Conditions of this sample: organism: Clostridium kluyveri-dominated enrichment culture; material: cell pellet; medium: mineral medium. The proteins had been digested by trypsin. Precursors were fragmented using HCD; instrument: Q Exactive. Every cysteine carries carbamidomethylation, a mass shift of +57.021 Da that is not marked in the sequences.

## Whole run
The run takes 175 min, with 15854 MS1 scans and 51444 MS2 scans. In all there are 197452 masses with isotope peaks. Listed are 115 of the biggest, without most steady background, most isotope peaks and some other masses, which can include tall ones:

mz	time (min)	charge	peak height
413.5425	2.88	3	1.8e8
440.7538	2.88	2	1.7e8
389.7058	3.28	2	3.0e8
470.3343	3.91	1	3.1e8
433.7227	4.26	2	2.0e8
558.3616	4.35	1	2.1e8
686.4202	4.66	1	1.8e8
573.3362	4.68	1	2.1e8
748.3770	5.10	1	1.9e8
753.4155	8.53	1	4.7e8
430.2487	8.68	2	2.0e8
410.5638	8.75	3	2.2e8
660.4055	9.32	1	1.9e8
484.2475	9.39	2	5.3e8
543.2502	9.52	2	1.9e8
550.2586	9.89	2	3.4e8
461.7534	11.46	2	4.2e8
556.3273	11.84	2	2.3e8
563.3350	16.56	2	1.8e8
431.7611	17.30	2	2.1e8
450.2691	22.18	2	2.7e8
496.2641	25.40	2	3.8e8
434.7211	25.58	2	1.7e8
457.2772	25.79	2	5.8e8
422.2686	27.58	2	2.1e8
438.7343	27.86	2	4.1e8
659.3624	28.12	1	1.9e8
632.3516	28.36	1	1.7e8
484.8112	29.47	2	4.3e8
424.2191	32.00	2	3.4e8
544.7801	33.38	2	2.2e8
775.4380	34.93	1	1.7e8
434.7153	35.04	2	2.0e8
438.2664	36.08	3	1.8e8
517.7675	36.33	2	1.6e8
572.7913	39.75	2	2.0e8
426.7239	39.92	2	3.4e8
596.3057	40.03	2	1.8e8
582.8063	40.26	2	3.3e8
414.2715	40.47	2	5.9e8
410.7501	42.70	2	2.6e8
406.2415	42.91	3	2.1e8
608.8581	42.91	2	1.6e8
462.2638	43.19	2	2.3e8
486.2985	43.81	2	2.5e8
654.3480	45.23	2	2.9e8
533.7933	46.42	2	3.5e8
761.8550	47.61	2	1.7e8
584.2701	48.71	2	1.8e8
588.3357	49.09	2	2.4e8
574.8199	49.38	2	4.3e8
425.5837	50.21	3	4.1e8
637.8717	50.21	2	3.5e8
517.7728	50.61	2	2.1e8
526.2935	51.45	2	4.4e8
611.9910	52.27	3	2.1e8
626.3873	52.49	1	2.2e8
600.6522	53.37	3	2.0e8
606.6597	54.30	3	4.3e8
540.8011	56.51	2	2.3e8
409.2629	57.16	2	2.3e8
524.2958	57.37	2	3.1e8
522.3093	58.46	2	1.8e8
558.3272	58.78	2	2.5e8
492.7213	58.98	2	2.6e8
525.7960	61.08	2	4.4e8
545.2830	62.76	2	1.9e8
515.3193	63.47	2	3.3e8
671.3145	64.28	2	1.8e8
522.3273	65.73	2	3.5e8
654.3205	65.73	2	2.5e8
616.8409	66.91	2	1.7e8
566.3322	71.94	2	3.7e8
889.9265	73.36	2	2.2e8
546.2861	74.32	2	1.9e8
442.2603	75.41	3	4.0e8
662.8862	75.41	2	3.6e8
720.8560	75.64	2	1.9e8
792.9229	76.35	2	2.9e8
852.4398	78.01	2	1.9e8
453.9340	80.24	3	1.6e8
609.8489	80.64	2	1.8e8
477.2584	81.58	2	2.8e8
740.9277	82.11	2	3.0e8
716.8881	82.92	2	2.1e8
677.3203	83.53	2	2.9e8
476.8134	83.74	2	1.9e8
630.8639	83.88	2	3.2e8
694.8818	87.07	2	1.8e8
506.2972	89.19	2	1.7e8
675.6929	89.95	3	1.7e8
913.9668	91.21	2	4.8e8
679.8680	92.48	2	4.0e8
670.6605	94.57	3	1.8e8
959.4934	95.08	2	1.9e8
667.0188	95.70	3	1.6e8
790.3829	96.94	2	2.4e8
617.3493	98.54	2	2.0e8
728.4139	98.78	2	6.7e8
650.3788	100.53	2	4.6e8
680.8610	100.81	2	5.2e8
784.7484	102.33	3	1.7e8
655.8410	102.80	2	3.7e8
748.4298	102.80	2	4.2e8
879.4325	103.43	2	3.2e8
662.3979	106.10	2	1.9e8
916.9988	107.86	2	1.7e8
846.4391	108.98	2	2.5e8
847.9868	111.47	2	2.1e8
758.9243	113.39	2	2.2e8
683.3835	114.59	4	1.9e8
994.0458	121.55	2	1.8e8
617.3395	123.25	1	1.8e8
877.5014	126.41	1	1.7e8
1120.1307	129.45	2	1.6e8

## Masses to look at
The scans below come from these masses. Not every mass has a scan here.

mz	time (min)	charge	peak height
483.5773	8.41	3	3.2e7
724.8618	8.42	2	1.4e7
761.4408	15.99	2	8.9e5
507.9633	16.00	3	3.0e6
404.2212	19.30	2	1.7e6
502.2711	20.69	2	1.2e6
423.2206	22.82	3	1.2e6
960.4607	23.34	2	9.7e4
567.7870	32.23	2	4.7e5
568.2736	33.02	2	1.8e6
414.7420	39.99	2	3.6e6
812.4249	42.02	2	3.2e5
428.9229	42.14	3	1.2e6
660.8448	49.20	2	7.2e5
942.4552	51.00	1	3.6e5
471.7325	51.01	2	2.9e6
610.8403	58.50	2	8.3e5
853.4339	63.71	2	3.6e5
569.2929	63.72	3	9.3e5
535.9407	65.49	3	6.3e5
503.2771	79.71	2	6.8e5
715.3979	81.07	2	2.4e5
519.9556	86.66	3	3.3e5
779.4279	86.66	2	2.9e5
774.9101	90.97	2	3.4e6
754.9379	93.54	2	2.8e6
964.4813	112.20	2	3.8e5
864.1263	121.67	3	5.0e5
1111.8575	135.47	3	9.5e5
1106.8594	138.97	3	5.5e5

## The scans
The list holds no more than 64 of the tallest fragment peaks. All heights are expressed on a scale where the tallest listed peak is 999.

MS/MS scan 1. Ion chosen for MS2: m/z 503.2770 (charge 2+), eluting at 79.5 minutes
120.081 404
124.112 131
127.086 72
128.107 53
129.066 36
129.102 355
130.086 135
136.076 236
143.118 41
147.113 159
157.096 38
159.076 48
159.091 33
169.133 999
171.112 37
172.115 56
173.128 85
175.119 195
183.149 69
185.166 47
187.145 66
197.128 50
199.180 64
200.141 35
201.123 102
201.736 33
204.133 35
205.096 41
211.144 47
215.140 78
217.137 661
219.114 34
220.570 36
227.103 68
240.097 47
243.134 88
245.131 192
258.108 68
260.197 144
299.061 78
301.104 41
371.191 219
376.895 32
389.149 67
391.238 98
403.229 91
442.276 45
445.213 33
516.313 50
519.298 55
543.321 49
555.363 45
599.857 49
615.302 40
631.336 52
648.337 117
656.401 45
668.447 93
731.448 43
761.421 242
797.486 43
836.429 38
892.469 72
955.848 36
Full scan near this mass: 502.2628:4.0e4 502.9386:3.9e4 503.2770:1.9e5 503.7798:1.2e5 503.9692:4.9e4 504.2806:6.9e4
Identified fragments: 129.102: y1-H2O | 130.086: y1-NH3 | 147.113: y1 | 217.137: a2 | 245.131: b2 | 260.197: y2 | 371.191: IEQ internal | 389.149: EQM internal | 391.238: y3 | 519.298: y4 | 648.337: y5 | 761.421: y6 | 892.469: y7
Proposed peptides:
  LMIEQMLK 0.99

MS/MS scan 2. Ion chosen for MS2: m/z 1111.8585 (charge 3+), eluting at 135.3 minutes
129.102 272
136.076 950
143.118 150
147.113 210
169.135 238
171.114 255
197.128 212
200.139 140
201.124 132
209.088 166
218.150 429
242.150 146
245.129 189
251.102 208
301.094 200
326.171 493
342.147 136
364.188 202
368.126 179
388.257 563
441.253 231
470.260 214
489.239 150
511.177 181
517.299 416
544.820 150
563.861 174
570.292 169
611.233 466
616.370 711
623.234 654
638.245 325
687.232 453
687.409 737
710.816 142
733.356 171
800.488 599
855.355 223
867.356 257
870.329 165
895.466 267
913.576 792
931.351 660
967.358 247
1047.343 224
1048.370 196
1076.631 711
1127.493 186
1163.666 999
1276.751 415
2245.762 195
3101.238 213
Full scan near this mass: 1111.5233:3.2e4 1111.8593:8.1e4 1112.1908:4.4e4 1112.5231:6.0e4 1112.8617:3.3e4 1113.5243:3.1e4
Identified fragments: 129.102: y1-H2O | 136.076: immonium Y | 143.118: AV-CO internal | 147.113: y1 | 169.135: PV-CO internal | 171.114: AV internal | 197.128: PV internal | 200.139: y2-H2O | 201.124: y2-NH3 | 218.150: y2 | 242.150: GLA internal | 245.129: PF internal | 251.102: SY internal | 326.171: PVE internal | 364.188: YLS internal | 368.126: b3 | 388.257: y4 | 441.253: PFPV internal | 489.239: PVEY internal | 517.299: y5 | 570.292: PFPVE internal | 616.370: y6 | 623.234: b6-CH4SO | 687.232: b6 | 687.409: y7 | 733.356: PFPVEY internal | 800.488: y8 | 867.356: b8-CH4SO | 913.576: y9 | 931.351: b8 | 1076.631: y10 | 1127.493: b10 | 1163.666: y11 | 1276.751: y12
Proposed peptides:
  YGM(+15.99)MGMPFPVEYGGSGTDYLSYIIAVEGLAK at M+1 0.75
  YGMM(+15.99)GMPFPVEYGGSGTDYLSYIIAVEGLAK at M+1 0.10
  YGMMGM(+15.99)PFPVEYGGSGTDYLSYIIAVEGLAK at M+1 0.10
These differ only in where the modification sits.

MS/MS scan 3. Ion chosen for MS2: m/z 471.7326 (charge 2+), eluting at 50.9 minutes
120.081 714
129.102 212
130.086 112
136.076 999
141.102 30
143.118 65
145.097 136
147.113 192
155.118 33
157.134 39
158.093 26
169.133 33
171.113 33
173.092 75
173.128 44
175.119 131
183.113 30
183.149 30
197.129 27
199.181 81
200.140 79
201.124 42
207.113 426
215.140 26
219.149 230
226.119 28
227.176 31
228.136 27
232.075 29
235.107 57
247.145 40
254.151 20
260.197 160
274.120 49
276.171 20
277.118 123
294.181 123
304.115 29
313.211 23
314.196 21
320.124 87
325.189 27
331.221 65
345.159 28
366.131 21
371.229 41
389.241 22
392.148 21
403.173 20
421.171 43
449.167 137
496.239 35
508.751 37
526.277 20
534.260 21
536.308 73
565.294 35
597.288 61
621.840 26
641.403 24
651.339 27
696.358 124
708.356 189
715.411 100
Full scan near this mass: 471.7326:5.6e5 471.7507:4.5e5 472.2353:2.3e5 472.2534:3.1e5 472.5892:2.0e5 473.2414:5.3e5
Identified fragments: 120.081: immonium F | 129.102: y1-H2O | 130.086: y1-NH3 | 136.076: immonium Y | 147.113: y1 | 207.113: a2 | 235.107: b2 | 260.197: y2 | 274.120: b3-H2O | 277.118: FE internal | 320.124: GDF internal | 371.229: y3-H2O | 389.241: y3 | 392.148: DFE internal | 449.167: GDFE internal | 536.308: y4 | 651.339: y5 | 708.356: y6
Proposed peptides:
  AYGDFEIK 0.99

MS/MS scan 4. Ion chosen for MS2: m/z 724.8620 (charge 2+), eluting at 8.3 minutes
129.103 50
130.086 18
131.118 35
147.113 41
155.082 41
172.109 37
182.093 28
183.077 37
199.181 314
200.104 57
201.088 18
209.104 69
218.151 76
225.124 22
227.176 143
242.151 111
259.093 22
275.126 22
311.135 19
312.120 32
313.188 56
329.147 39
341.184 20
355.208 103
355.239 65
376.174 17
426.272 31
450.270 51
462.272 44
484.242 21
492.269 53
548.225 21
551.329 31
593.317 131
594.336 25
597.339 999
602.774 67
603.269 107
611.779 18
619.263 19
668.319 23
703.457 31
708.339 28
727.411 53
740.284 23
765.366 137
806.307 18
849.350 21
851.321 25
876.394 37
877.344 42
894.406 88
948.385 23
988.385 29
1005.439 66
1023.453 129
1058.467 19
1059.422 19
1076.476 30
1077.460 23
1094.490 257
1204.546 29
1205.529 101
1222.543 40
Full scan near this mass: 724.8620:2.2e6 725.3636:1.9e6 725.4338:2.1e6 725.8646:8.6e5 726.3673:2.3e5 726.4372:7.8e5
Identified fragments: 129.103: y1-H2O | 130.086: y1-NH3 | 147.113: y1 | 172.109: QA-CO internal | 183.077: AE-H2O internal | 199.181: a2 | 200.104: QA internal | 201.088: AE internal | 209.104: HA internal | 218.151: y2 | 227.176: b2 | 242.151: LQ internal | 259.093: EE internal | 275.126: HH internal | 311.135: QAE-H2O internal | 313.188: LQA internal | 329.147: QAE internal | 355.208: y3 | 355.239: b3 | 376.174: THH internal | 426.272: b4 | 492.269: y4 | 593.317: y5 | 602.774: y11-H2O^2+ | 603.269: y11-NH3^2+ | 611.779: y11^2+ | 668.319: y12^2+ | 708.339: y6 | 765.366: y7 | 876.394: y8-H2O | 894.406: y8 | 1005.439: y9-H2O | 1023.453: y9 | 1076.476: y10-H2O | 1077.460: y10-NH3 | 1204.546: y11-H2O | 1205.529: y11-NH3 | 1222.543: y11
Proposed peptides:
  ILQAEEGDTHHAK 0.99

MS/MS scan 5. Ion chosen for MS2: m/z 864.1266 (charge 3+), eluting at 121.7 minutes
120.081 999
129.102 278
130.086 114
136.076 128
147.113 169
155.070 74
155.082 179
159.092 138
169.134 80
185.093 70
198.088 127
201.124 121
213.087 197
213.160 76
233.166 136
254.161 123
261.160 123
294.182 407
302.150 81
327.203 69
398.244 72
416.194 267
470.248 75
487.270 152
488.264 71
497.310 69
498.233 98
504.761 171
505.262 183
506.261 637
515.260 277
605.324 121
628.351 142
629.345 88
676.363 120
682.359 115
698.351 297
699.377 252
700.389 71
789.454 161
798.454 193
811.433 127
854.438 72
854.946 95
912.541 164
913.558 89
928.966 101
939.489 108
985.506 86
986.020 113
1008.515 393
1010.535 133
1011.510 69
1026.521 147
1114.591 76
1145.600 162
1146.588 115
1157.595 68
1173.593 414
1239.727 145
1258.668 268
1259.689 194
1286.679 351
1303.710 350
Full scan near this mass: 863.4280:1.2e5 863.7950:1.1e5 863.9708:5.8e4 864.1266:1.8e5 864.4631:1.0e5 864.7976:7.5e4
Identified fragments: 120.081: immonium F | 129.102: y1-H2O | 130.086: y1-NH3 | 147.113: y1 | 155.082: PG internal | 185.093: PD-CO internal | 201.124: TV internal | 213.087: PD internal | 213.160: VI internal | 233.166: FI-CO internal | 254.161: b2 | 261.160: FI internal | 294.182: y2 | 302.150: PGF internal | 327.203: NVI internal | 416.194: PGFN internal | 470.248: b8^2+ | 504.761: b9-H2O^2+ | 505.262: b9-H2O^2+ isotope | 506.261: y4 | 515.260: PGFNV internal | 605.324: y5 | 676.363: y6 | 698.351: b6 | 700.389: y13-NH3^2+ | 789.454: y7 | 811.433: b7 | 939.489: b8 | 1008.515: b9-H2O | 1026.521: b9 | 1145.600: a10 | 1173.593: b10 | 1286.679: b11 | 1303.710: y12
Proposed peptides:
  RPTVEDLQSFIPGFNVIAVPDFK at M+1 0.99

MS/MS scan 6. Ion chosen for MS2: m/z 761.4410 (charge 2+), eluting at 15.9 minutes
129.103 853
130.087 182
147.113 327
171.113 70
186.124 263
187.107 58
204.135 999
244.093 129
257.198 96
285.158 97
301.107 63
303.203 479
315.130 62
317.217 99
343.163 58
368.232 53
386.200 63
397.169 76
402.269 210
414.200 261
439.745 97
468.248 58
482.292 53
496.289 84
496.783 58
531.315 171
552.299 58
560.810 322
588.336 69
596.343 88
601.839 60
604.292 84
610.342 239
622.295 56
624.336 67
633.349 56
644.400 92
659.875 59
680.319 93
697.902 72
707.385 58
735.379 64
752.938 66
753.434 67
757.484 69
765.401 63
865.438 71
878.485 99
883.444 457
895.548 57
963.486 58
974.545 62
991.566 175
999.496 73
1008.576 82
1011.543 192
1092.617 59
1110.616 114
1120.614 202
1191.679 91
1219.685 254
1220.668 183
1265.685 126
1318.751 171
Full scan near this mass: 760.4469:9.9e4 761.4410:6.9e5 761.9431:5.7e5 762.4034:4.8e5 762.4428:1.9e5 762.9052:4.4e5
Identified fragments: 129.103: y1-H2O | 130.087: y1-NH3 | 147.113: y1 | 186.124: y2-H2O | 187.107: y2-NH3 | 204.135: y2 | 257.198: b2 | 303.203: y3 | 368.232: b3-H2O | 402.269: y4 | 439.745: b7^2+ | 496.289: b8^2+ | 531.315: y5 | 552.299: b9-NH3^2+ | 560.810: b9^2+ | 610.342: b10^2+ | 624.336: y11-H2O^2+ | 633.349: y11^2+ | 644.400: y6 | 659.875: b11^2+ | 757.484: y7 | 765.401: b6 | 878.485: b7 | 974.545: b8-NH3 | 991.566: b8 | 1008.576: y9 | 1092.617: a9 | 1120.614: b9 | 1191.679: a10 | 1219.685: b10 | 1265.685: y11 | 1318.751: b11
Proposed peptides:
  KKEQNHLIEVVGK 0.75
  other 0.25

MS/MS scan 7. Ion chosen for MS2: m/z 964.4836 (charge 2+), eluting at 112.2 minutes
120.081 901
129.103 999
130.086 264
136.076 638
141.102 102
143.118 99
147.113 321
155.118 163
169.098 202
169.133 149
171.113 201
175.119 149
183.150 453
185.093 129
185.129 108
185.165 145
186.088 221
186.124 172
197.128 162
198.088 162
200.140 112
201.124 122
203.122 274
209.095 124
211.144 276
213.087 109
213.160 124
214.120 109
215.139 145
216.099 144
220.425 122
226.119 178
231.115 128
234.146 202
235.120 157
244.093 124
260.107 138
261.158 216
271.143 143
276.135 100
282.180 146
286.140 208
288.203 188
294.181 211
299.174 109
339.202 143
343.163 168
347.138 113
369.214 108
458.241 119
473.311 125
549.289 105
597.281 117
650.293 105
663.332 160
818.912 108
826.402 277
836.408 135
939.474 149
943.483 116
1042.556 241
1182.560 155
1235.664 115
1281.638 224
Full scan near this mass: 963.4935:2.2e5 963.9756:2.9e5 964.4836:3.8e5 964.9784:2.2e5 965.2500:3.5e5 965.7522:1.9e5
Identified fragments: 129.103: y1-H2O | 130.086: y1-NH3 | 136.076: immonium Y | 147.113: y1 | 203.122: a2 | 231.115: b2 | 234.146: y2 | 343.163: VNE internal | 347.138: MQS internal | 549.289: y5 | 663.332: y6 | 826.402: y7 | 939.474: y8 | 1182.560: y10 | 1281.638: y11
Proposed peptides:
  VMQSSIVNEIYNSLDSK at M+1 0.98

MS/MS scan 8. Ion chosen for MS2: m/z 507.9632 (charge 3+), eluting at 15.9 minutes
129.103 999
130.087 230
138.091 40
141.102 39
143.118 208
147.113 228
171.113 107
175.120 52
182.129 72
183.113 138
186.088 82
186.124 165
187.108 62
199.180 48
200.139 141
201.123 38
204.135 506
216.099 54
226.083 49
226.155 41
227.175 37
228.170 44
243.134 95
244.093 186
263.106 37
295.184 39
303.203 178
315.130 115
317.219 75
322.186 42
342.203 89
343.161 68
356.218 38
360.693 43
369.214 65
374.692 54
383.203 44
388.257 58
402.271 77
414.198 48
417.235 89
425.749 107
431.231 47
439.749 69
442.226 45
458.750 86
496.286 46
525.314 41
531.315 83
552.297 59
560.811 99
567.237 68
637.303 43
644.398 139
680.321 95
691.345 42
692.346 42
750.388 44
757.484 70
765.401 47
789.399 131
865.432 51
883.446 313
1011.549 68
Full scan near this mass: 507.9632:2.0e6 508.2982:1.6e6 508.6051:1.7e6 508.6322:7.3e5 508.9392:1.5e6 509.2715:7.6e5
Identified fragments: 129.103: b2^2+ | 130.087: y1-NH3 | 147.113: y1 | 186.124: y2-H2O | 187.108: y2-NH3 | 199.180: LI-CO internal | 204.135: y2 | 227.175: LI internal | 243.134: IE internal | 303.203: y3 | 342.203: IEV internal | 356.218: LIE internal | 369.214: b3-NH3 | 374.692: b6-NH3^2+ | 383.203: b6^2+ | 402.271: y4 | 431.231: b7-NH3^2+ | 439.749: b7^2+ | 496.286: b8^2+ | 531.315: y5 | 552.297: b9-NH3^2+ | 560.811: b9^2+ | 644.398: y6 | 757.484: y7 | 765.401: b6
Proposed peptides:
  KKEQNHLIEVVGK 0.75
  other 0.25

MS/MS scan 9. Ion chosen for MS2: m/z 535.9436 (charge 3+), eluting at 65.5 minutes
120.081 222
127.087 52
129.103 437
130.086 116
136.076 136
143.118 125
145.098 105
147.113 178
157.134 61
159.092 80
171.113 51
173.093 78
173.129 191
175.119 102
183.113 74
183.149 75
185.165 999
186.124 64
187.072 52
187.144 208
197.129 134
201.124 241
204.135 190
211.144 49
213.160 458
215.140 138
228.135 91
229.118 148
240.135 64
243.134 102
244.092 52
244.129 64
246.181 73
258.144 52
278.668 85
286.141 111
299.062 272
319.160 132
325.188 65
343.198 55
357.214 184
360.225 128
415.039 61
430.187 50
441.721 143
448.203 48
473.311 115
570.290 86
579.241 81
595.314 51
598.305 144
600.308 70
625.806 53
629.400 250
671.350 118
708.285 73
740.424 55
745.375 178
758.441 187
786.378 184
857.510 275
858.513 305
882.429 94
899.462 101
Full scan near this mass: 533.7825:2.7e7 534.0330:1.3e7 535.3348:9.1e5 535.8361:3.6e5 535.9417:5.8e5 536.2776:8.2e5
Identified fragments: 120.081: immonium F | 175.119: y1 | 197.129: a2 | 441.721: y7^2+ | 570.290: y10^2+ | 598.305: y5 | 625.806: y11-H2O^2+ | 745.375: y6 | 882.429: y7
Proposed peptides:
  (-17.03)-QLLETGVHFGHQTR 0.90

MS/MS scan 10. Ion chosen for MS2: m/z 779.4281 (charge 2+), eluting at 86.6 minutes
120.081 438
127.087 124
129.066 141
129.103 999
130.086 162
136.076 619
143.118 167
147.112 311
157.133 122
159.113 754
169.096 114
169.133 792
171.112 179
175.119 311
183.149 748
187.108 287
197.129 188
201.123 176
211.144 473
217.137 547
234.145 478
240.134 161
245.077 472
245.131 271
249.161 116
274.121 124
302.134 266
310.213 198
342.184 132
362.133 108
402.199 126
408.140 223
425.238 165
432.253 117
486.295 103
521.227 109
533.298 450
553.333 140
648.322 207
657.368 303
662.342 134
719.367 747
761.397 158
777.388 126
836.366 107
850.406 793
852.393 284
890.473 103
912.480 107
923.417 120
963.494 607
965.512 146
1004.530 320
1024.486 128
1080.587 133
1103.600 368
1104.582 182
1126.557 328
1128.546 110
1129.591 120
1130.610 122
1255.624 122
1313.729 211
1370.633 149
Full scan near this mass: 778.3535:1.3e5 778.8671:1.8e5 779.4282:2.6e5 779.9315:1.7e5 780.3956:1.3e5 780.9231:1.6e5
Identified fragments: 129.103: y1-H2O | 130.086: y1-NH3 | 147.112: y1 | 217.137: a2 | 234.145: y2 | 245.131: b2 | 310.213: PIV internal | 342.184: b3 | 425.238: PIVD internal | 533.298: y5 | 553.333: PIVDK internal | 648.322: y6 | 657.368: y12^2+ | 761.397: y7 | 1004.530: y9 | 1103.600: y10 | 1313.729: y12
Proposed peptides:
  IMPIVDKIDALDSK 0.99
Further peaks fit a co-eluting peptide: SVDEYLMGETSLRG [z=2] - 187.108: b2 | 302.134: b3 | 432.253: y4 | 662.342: y6 | 719.367: y7 | 850.406: y8 | 963.494: y9 | 1126.557: y10

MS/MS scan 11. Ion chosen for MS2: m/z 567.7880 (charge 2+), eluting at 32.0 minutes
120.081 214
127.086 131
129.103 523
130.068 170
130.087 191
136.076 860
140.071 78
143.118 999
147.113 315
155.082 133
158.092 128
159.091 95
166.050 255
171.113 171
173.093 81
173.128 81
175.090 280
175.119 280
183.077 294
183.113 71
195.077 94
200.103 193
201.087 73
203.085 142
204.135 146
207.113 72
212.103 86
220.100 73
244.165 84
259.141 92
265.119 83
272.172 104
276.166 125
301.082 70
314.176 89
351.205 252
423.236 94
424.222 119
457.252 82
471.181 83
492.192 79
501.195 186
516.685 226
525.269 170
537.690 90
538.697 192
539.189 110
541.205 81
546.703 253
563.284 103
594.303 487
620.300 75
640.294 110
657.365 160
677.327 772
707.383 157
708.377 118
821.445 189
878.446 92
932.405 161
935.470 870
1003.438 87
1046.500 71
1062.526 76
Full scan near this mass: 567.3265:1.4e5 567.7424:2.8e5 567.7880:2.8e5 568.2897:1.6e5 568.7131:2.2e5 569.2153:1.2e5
Identified fragments: 120.081: immonium F | 158.092: y1-NH3 | 175.119: y1 | 183.077: b2-NH3 | 200.103: b2 | 259.141: y2-NH3 | 276.166: y2 | 423.236: y3 | 594.303: y5 | 707.383: y6 | 878.446: y8 | 935.470: y9 | 1046.500: y10-NH3
Proposed peptides:
  AQGGNLGNFTR 0.99

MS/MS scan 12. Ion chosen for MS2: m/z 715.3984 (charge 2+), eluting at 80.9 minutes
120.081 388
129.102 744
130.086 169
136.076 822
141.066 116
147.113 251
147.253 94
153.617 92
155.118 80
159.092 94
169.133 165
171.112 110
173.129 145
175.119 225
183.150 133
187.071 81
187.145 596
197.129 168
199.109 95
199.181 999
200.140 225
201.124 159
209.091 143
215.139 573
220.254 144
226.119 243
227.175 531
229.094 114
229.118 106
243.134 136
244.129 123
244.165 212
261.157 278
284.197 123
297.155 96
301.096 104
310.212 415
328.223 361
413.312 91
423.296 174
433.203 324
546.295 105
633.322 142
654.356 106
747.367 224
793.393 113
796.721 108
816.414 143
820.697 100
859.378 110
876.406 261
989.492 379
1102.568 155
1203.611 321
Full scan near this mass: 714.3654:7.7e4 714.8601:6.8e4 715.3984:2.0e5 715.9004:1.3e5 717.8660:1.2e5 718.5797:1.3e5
Identified fragments: 129.102: y1-H2O | 130.086: y1-NH3 | 147.113: y1 | 171.112: LG internal | 173.129: SL-CO internal | 187.145: IT-CO internal | 197.129: IT-H2O internal | 199.181: a2 | 201.124: SL internal | 215.139: IT internal | 227.175: b2 | 243.134: IE internal | 244.129: y2-NH3 | 261.157: y2 | 310.212: b3-H2O | 328.223: b3 | 423.296: b4-H2O | 433.203: y4 | 546.295: y5 | 633.322: y6 | 747.367: y7 | 859.378: y8-NH3 | 876.406: y8 | 989.492: y9 | 1102.568: y10 | 1203.611: y11
Proposed peptides:
  IITLIENSLGDNK 0.99

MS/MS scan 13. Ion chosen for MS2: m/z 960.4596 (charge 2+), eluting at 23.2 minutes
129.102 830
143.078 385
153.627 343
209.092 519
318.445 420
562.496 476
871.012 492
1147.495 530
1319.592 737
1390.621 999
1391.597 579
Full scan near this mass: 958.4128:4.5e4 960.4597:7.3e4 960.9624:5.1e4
Identified fragments: 129.102: y1-H2O | 1319.592: y13
Proposed peptides:
  KQ(+0.98)VAATPEAAPVSDM(+15.99)GDSK at M+1 0.30
  KQVAATPEAAPVSDM(+15.99)GDSK at M+2 0.10
  other 0.60
A deamidated peptide is hard to tell from a heavier isotope of the unmodified one.

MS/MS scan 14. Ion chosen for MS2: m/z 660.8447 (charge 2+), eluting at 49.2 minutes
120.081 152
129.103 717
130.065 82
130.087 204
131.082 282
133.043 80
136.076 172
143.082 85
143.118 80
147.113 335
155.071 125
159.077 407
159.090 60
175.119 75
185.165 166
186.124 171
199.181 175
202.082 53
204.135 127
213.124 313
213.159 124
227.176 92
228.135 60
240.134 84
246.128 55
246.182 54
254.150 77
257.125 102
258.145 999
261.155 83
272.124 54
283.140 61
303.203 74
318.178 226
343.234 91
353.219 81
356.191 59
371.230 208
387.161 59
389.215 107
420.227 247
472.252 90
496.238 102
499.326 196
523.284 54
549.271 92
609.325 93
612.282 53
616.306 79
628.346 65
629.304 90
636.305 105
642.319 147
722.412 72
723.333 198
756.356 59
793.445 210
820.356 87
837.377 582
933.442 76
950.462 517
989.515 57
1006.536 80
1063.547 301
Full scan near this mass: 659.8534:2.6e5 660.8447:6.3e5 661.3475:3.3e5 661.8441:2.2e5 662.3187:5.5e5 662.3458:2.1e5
Identified fragments: 129.103: y1-H2O | 130.087: y1-NH3 | 131.082: a2 | 133.043: immonium C(cam) | 147.113: y1 | 159.077: b2 | 185.165: VL-CO internal | 199.181: LL-CO internal | 202.082: NS internal | 213.159: VL internal | 227.176: LL internal | 228.135: LN internal | 240.134: b3-H2O | 258.145: b3 | 343.234: a4 | 353.219: b4-H2O | 371.230: b4 | 420.227: y3 | 549.271: y4 | 636.305: y5 | 723.333: y6 | 820.356: y7-NH3 | 837.377: y7 | 933.442: y8-NH3 | 950.462: y8 | 1063.547: y9
Proposed peptides:
  SAVLLNSSECLK 0.99

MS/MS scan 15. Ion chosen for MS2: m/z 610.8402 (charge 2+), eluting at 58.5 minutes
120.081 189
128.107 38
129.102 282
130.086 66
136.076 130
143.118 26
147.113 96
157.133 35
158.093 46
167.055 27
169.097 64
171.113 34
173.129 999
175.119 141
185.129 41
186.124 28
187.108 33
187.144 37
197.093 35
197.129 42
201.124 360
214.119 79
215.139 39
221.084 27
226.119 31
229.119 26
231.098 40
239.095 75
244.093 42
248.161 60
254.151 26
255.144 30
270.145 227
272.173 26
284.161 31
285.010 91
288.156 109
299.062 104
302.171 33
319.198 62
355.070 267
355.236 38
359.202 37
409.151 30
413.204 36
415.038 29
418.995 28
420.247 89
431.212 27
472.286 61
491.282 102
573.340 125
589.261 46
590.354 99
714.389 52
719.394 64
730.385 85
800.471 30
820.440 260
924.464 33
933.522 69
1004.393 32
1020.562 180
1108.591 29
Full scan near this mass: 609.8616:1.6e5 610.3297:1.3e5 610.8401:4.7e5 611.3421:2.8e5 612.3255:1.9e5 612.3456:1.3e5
Identified fragments: 129.102: y1-H2O | 130.086: y1-NH3 | 143.118: VA-CO internal | 147.113: y1 | 171.113: VA internal | 173.129: a2 | 187.144: IT-CO internal | 197.129: IT-H2O internal | 201.124: b2 | 215.139: IT internal | 229.119: EV internal | 231.098: TE internal | 248.161: y2 | 270.145: b3-H2O | 288.156: b3 | 302.171: y3-NH3 | 319.198: y3 | 420.247: y4 | 431.212: SITE internal | 491.282: y5 | 590.354: y6 | 719.394: y7 | 820.440: y8 | 933.522: y9 | 1020.562: y10
Proposed peptides:
  SLSITEVATATK 0.99

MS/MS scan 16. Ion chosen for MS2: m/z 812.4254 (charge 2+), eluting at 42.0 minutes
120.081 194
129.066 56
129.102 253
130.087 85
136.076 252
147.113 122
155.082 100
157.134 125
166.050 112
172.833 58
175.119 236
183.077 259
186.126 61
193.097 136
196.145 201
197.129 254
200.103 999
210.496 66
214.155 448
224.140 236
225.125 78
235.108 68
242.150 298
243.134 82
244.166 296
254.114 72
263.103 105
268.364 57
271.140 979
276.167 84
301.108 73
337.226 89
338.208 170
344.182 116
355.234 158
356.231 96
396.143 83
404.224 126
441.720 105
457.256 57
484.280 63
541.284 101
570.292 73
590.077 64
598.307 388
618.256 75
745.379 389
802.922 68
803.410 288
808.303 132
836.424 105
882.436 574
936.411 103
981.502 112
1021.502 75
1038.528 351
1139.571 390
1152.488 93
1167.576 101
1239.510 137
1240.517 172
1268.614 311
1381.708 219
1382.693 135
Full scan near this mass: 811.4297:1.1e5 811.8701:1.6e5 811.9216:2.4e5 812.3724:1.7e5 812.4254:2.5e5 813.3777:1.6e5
Identified fragments: 120.081: immonium F | 175.119: y1 | 214.155: a2 | 224.140: b2-H2O | 225.125: b2-NH3 | 242.150: b2 | 243.134: LE internal | 276.167: y2 | 337.226: b3-H2O | 338.208: b3-NH3 | 344.182: LET internal | 355.234: b3 | 404.224: y3 | 441.720: y7^2+ | 484.280: b4 | 541.284: y4 | 570.292: y10^2+ | 598.307: y5 | 745.379: y6 | 802.922: p-H2O^2+ | 803.410: p-NH3^2+ | 882.436: y7 | 981.502: y8 | 1021.502: y9-NH3 | 1038.528: y9 | 1139.571: y10 | 1268.614: y11 | 1381.708: y12
Proposed peptides:
  QLLETGVHFGHQTR at M+1 0.99

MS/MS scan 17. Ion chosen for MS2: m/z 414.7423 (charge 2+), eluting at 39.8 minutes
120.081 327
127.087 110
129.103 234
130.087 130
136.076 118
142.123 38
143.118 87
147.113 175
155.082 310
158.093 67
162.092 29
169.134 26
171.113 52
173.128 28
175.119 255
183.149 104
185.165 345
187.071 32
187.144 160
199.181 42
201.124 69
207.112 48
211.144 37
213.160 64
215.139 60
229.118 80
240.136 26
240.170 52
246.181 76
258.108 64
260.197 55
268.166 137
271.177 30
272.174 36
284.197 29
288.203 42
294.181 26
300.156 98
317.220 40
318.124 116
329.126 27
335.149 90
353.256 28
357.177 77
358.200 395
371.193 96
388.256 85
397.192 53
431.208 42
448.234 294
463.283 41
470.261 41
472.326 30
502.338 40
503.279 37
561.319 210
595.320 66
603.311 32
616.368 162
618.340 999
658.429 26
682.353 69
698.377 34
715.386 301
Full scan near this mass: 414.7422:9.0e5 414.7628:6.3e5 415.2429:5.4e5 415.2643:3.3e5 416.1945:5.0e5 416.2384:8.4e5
Identified fragments: 127.087: PG-CO internal | 143.118: GI-CO internal | 155.082: PG internal | 158.093: y1-NH3 | 171.113: GI internal | 175.119: y1 | 183.149: a2 | 211.144: b2 | 240.170: a3 | 268.166: b3 | 284.197: GII internal | 318.124: y2-NH3 | 335.149: y2 | 358.200: y6^2+ | 431.208: y3-NH3 | 448.234: y3 | 561.319: y4 | 618.340: y5 | 715.386: y6
Proposed peptides:
  IPGIICR 0.99

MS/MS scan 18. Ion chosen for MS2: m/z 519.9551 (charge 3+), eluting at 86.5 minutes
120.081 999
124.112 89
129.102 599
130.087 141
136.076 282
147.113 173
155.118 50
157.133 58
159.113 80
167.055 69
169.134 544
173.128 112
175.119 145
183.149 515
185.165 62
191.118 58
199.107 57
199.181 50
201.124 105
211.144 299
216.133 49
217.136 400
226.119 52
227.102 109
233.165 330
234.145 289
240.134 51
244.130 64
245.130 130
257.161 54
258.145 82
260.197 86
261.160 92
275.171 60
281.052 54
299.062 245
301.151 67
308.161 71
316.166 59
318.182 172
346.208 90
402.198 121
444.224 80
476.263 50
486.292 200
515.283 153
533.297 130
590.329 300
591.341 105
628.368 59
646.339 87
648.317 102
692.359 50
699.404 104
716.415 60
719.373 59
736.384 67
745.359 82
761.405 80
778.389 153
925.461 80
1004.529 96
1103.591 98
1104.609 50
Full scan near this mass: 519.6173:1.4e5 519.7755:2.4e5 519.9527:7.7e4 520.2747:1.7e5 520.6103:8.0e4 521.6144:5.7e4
Same neutral mass as scan 10, in a different charge state and at about the same time. The peaks in common include that scan's b2, y1, y2, y5, y6, y7, y9 and y10.
Identified fragments: 129.102: y1-H2O | 130.087: y1-NH3 | 147.113: y1 | 216.133: y2-H2O | 217.136: a2 | 234.145: y2 | 245.130: b2 | 258.145: y5-H2O^2+ | 515.283: y5-H2O | 533.297: y5 | 648.317: y6 | 761.405: y7 | 1004.529: y9 | 1103.591: y10
Proposed peptides:
  IMPIVDKIDALDSK 0.99
Further peaks fit a co-eluting peptide: LFGMPFAQK [z=2] - 261.160: b2 | 275.171: y2 | 318.182: b3 | 346.208: y3 | 590.329: y5 | 778.389: y7 | 925.461: y8

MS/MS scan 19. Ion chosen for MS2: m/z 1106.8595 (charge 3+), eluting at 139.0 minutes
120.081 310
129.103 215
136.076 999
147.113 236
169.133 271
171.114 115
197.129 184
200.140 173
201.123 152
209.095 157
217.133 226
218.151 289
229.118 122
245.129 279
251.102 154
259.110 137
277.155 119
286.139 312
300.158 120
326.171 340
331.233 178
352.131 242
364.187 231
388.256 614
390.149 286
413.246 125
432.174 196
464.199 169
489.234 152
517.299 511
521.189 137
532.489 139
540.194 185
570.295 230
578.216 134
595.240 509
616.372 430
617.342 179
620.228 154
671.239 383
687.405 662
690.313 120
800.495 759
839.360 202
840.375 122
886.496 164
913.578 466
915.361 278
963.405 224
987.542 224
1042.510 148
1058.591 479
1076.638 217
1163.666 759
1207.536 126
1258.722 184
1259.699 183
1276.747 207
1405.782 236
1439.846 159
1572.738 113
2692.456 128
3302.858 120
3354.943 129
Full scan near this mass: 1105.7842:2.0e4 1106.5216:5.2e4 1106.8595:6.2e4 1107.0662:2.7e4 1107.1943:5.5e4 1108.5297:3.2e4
Identified fragments: 120.081: immonium F | 129.103: y1-H2O | 136.076: immonium Y | 147.113: y1 | 169.133: PV-CO internal | 171.114: AV internal | 197.129: PV internal | 200.140: y2-H2O | 201.123: y2-NH3 | 217.133: PF-CO internal | 218.151: y2 | 229.118: VE internal | 245.129: PF internal | 251.102: SY internal | 277.155: YL internal | 286.139: VEG internal | 300.158: AVE internal | 326.171: PVE internal | 331.233: y3 | 352.131: b3 | 364.187: YLS internal | 388.256: y4 | 489.234: PVEY internal | 517.299: y5 | 540.194: b5 | 570.295: PFPVE internal | 616.372: y6 | 671.239: b6 | 687.405: y7 | 800.495: y8 | 913.578: y9 | 915.361: b8 | 1076.638: y10 | 1163.666: y11 | 1258.722: y12-H2O | 1276.747: y12
Proposed peptides:
  YGMMGMPFPVEYGGSGTDYLSYIIAVEGLAK at M+2 0.99

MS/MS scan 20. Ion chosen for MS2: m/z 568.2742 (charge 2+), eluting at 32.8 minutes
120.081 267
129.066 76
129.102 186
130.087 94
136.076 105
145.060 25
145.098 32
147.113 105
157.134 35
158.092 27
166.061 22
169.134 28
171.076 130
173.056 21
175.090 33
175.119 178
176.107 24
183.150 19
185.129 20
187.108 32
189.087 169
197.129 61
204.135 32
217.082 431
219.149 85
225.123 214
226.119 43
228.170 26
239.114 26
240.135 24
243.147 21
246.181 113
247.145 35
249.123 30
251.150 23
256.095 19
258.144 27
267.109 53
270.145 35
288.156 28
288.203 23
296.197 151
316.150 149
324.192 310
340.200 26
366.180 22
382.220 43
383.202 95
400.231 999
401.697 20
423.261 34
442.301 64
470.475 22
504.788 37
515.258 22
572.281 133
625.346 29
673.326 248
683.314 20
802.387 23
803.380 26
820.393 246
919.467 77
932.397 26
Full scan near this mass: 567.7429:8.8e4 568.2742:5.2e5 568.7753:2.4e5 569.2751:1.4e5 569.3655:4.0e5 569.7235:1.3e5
Identified fragments: 120.081: immonium F | 145.060: GD-CO internal | 158.092: y1-NH3 | 173.056: GD internal | 175.119: y1 | 189.087: a2 | 217.082: b2 | 219.149: VF-CO internal | 226.119: PQ internal | 247.145: VF internal | 249.123: FT internal | 288.156: a3 | 316.150: b3 | 382.220: y3-H2O | 383.202: y3-NH3 | 400.231: y3 | 401.697: y7-H2O^2+ | 515.258: y4 | 572.281: y5 | 673.326: y6 | 802.387: y7-H2O | 820.393: y7 | 919.467: y8
Proposed peptides:
  TDVFTGDPQR 0.99

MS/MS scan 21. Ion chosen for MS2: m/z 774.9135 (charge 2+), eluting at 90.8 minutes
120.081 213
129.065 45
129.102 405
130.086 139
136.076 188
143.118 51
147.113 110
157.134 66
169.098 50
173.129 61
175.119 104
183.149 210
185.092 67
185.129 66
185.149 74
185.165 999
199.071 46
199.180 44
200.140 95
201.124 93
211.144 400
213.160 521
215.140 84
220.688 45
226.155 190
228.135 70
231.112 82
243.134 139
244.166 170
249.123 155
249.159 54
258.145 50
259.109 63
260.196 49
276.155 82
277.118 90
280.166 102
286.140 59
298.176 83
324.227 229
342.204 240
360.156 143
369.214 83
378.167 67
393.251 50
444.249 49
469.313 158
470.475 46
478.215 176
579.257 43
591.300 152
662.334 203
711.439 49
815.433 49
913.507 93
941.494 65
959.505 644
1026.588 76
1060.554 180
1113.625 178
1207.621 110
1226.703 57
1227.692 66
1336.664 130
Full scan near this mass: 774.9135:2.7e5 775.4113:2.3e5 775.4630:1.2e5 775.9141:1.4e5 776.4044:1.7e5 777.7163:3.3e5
Identified fragments: 120.081: immonium F | 129.102: y1-H2O | 130.086: y1-NH3 | 147.113: y1 | 157.134: IA-CO internal | 173.129: SI-CO internal | 185.092: PS internal | 185.129: IA internal | 185.165: a2 | 201.124: SI internal | 213.160: b2 | 215.140: IE-CO internal | 231.112: FT-H2O internal | 243.134: IE internal | 249.123: FT internal | 258.145: y2-H2O | 259.109: EF-H2O internal | 276.155: y2 | 277.118: EF internal | 280.166: PSI-H2O internal | 286.140: TPS internal | 298.176: PSI internal | 342.204: b3 | 360.156: EFT-H2O internal | 369.214: PSIA internal | 378.167: EFT internal | 478.215: y4 | 591.300: y5 | 662.334: y6 | 941.494: y9-H2O | 959.505: y9 | 1060.554: y10 | 1207.621: y11 | 1336.664: y12
Proposed peptides:
  VIEFTPSIALSDEK 0.99

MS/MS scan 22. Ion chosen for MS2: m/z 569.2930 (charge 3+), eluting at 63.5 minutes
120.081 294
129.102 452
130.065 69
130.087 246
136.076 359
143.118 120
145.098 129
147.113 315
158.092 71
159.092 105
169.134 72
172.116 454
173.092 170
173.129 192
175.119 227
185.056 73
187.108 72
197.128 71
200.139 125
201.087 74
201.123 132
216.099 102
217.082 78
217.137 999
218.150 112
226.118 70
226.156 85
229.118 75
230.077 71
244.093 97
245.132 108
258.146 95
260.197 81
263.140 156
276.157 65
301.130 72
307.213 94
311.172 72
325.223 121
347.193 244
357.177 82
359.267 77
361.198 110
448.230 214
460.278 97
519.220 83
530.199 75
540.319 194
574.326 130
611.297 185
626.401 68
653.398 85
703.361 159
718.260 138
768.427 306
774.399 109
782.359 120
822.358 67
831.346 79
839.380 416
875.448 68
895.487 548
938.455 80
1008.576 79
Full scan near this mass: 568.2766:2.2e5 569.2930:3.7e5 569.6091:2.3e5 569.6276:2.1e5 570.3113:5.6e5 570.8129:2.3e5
Identified fragments: 136.076: immonium Y | 158.092: y1-NH3 | 159.092: immonium W | 175.119: y1 | 226.156: b2 | 307.213: b3-H2O | 325.223: b3 | 357.177: QLD internal | 361.198: y2 | 448.230: y3 | 540.319: b5 | 611.297: y4 | 653.398: b6 | 768.427: b7 | 782.359: y6 | 822.358: y7-NH3 | 839.380: y7 | 938.455: y8
Proposed peptides:
  KPVSQLDVGGNYSWR 0.99

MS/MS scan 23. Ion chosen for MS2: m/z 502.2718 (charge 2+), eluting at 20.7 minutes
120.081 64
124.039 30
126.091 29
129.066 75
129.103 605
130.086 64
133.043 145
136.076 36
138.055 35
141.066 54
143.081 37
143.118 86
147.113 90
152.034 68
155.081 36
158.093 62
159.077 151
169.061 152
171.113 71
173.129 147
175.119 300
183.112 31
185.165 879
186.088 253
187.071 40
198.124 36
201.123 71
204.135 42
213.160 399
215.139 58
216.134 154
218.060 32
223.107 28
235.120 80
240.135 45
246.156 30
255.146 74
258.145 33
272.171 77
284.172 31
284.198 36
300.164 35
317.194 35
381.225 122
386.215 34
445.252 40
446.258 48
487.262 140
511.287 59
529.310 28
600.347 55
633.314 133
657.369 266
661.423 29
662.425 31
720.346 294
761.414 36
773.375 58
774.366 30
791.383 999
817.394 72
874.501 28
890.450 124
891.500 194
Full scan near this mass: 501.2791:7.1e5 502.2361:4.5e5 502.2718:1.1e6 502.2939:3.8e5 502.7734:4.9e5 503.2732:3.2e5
Identified fragments: 141.066: AS-H2O internal | 143.081: AA internal | 143.118: VA-CO internal | 158.093: y1-NH3 | 159.077: AS internal | 171.113: VA internal | 175.119: y1 | 185.165: a2 | 186.088: GQ internal | 213.160: b2 | 240.135: VAS-H2O internal | 246.156: y2 | 258.145: VAS internal | 284.198: b3 | 300.164: y3-NH3 | 317.194: y3 | 445.252: y4 | 633.314: y6 | 720.346: y7 | 773.375: y8-H2O | 791.383: y8 | 890.450: y9
Proposed peptides:
  IVASMGQAAR 0.99
Further peaks fit a co-eluting peptide: DACGLTNPR [z=2] - 187.071: b2 | 272.171: y2 | 386.215: y3 | 487.262: y4 | 600.347: y5 | 657.369: y6 | 817.394: y7

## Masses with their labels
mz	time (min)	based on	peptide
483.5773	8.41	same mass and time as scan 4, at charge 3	ILQAEEGDTHHAK
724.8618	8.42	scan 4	ILQAEEGDTHHAK
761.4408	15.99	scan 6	KKEQNHLIEVVGK (uncertain)
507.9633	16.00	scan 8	KKEQNHLIEVVGK (uncertain)
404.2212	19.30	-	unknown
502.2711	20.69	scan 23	IVASMGQAAR
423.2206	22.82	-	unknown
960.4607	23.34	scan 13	KQ(+0.98)VAATPEAAPVSDM(+15.99)GDSK at M+1 (only a guess)
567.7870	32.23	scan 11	AQGGNLGNFTR
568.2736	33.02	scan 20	TDVFTGDPQR
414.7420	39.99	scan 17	IPGIICR
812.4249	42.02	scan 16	QLLETGVHFGHQTR at M+1
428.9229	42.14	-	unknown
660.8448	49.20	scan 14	SAVLLNSSECLK
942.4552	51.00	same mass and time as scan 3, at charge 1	AYGDFEIK
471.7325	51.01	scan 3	AYGDFEIK
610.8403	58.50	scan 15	SLSITEVATATK
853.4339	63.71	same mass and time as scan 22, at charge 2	KPVSQLDVGGNYSWR
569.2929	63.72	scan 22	KPVSQLDVGGNYSWR
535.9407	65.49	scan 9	(-17.03)-QLLETGVHFGHQTR
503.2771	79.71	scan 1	LMIEQMLK
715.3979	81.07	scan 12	IITLIENSLGDNK
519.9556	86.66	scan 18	IMPIVDKIDALDSK
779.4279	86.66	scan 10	IMPIVDKIDALDSK
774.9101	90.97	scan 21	VIEFTPSIALSDEK
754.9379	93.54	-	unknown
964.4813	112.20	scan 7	VMQSSIVNEIYNSLDSK at M+1
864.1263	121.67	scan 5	RPTVEDLQSFIPGFNVIAVPDFK at M+1
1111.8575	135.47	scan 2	YGM(+15.99)MGMPFPVEYGGSGTDYLSYIIAVEGLAK at M+1 (site uncertain)
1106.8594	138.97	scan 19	YGMMGMPFPVEYGGSGTDYLSYIIAVEGLAK at M+2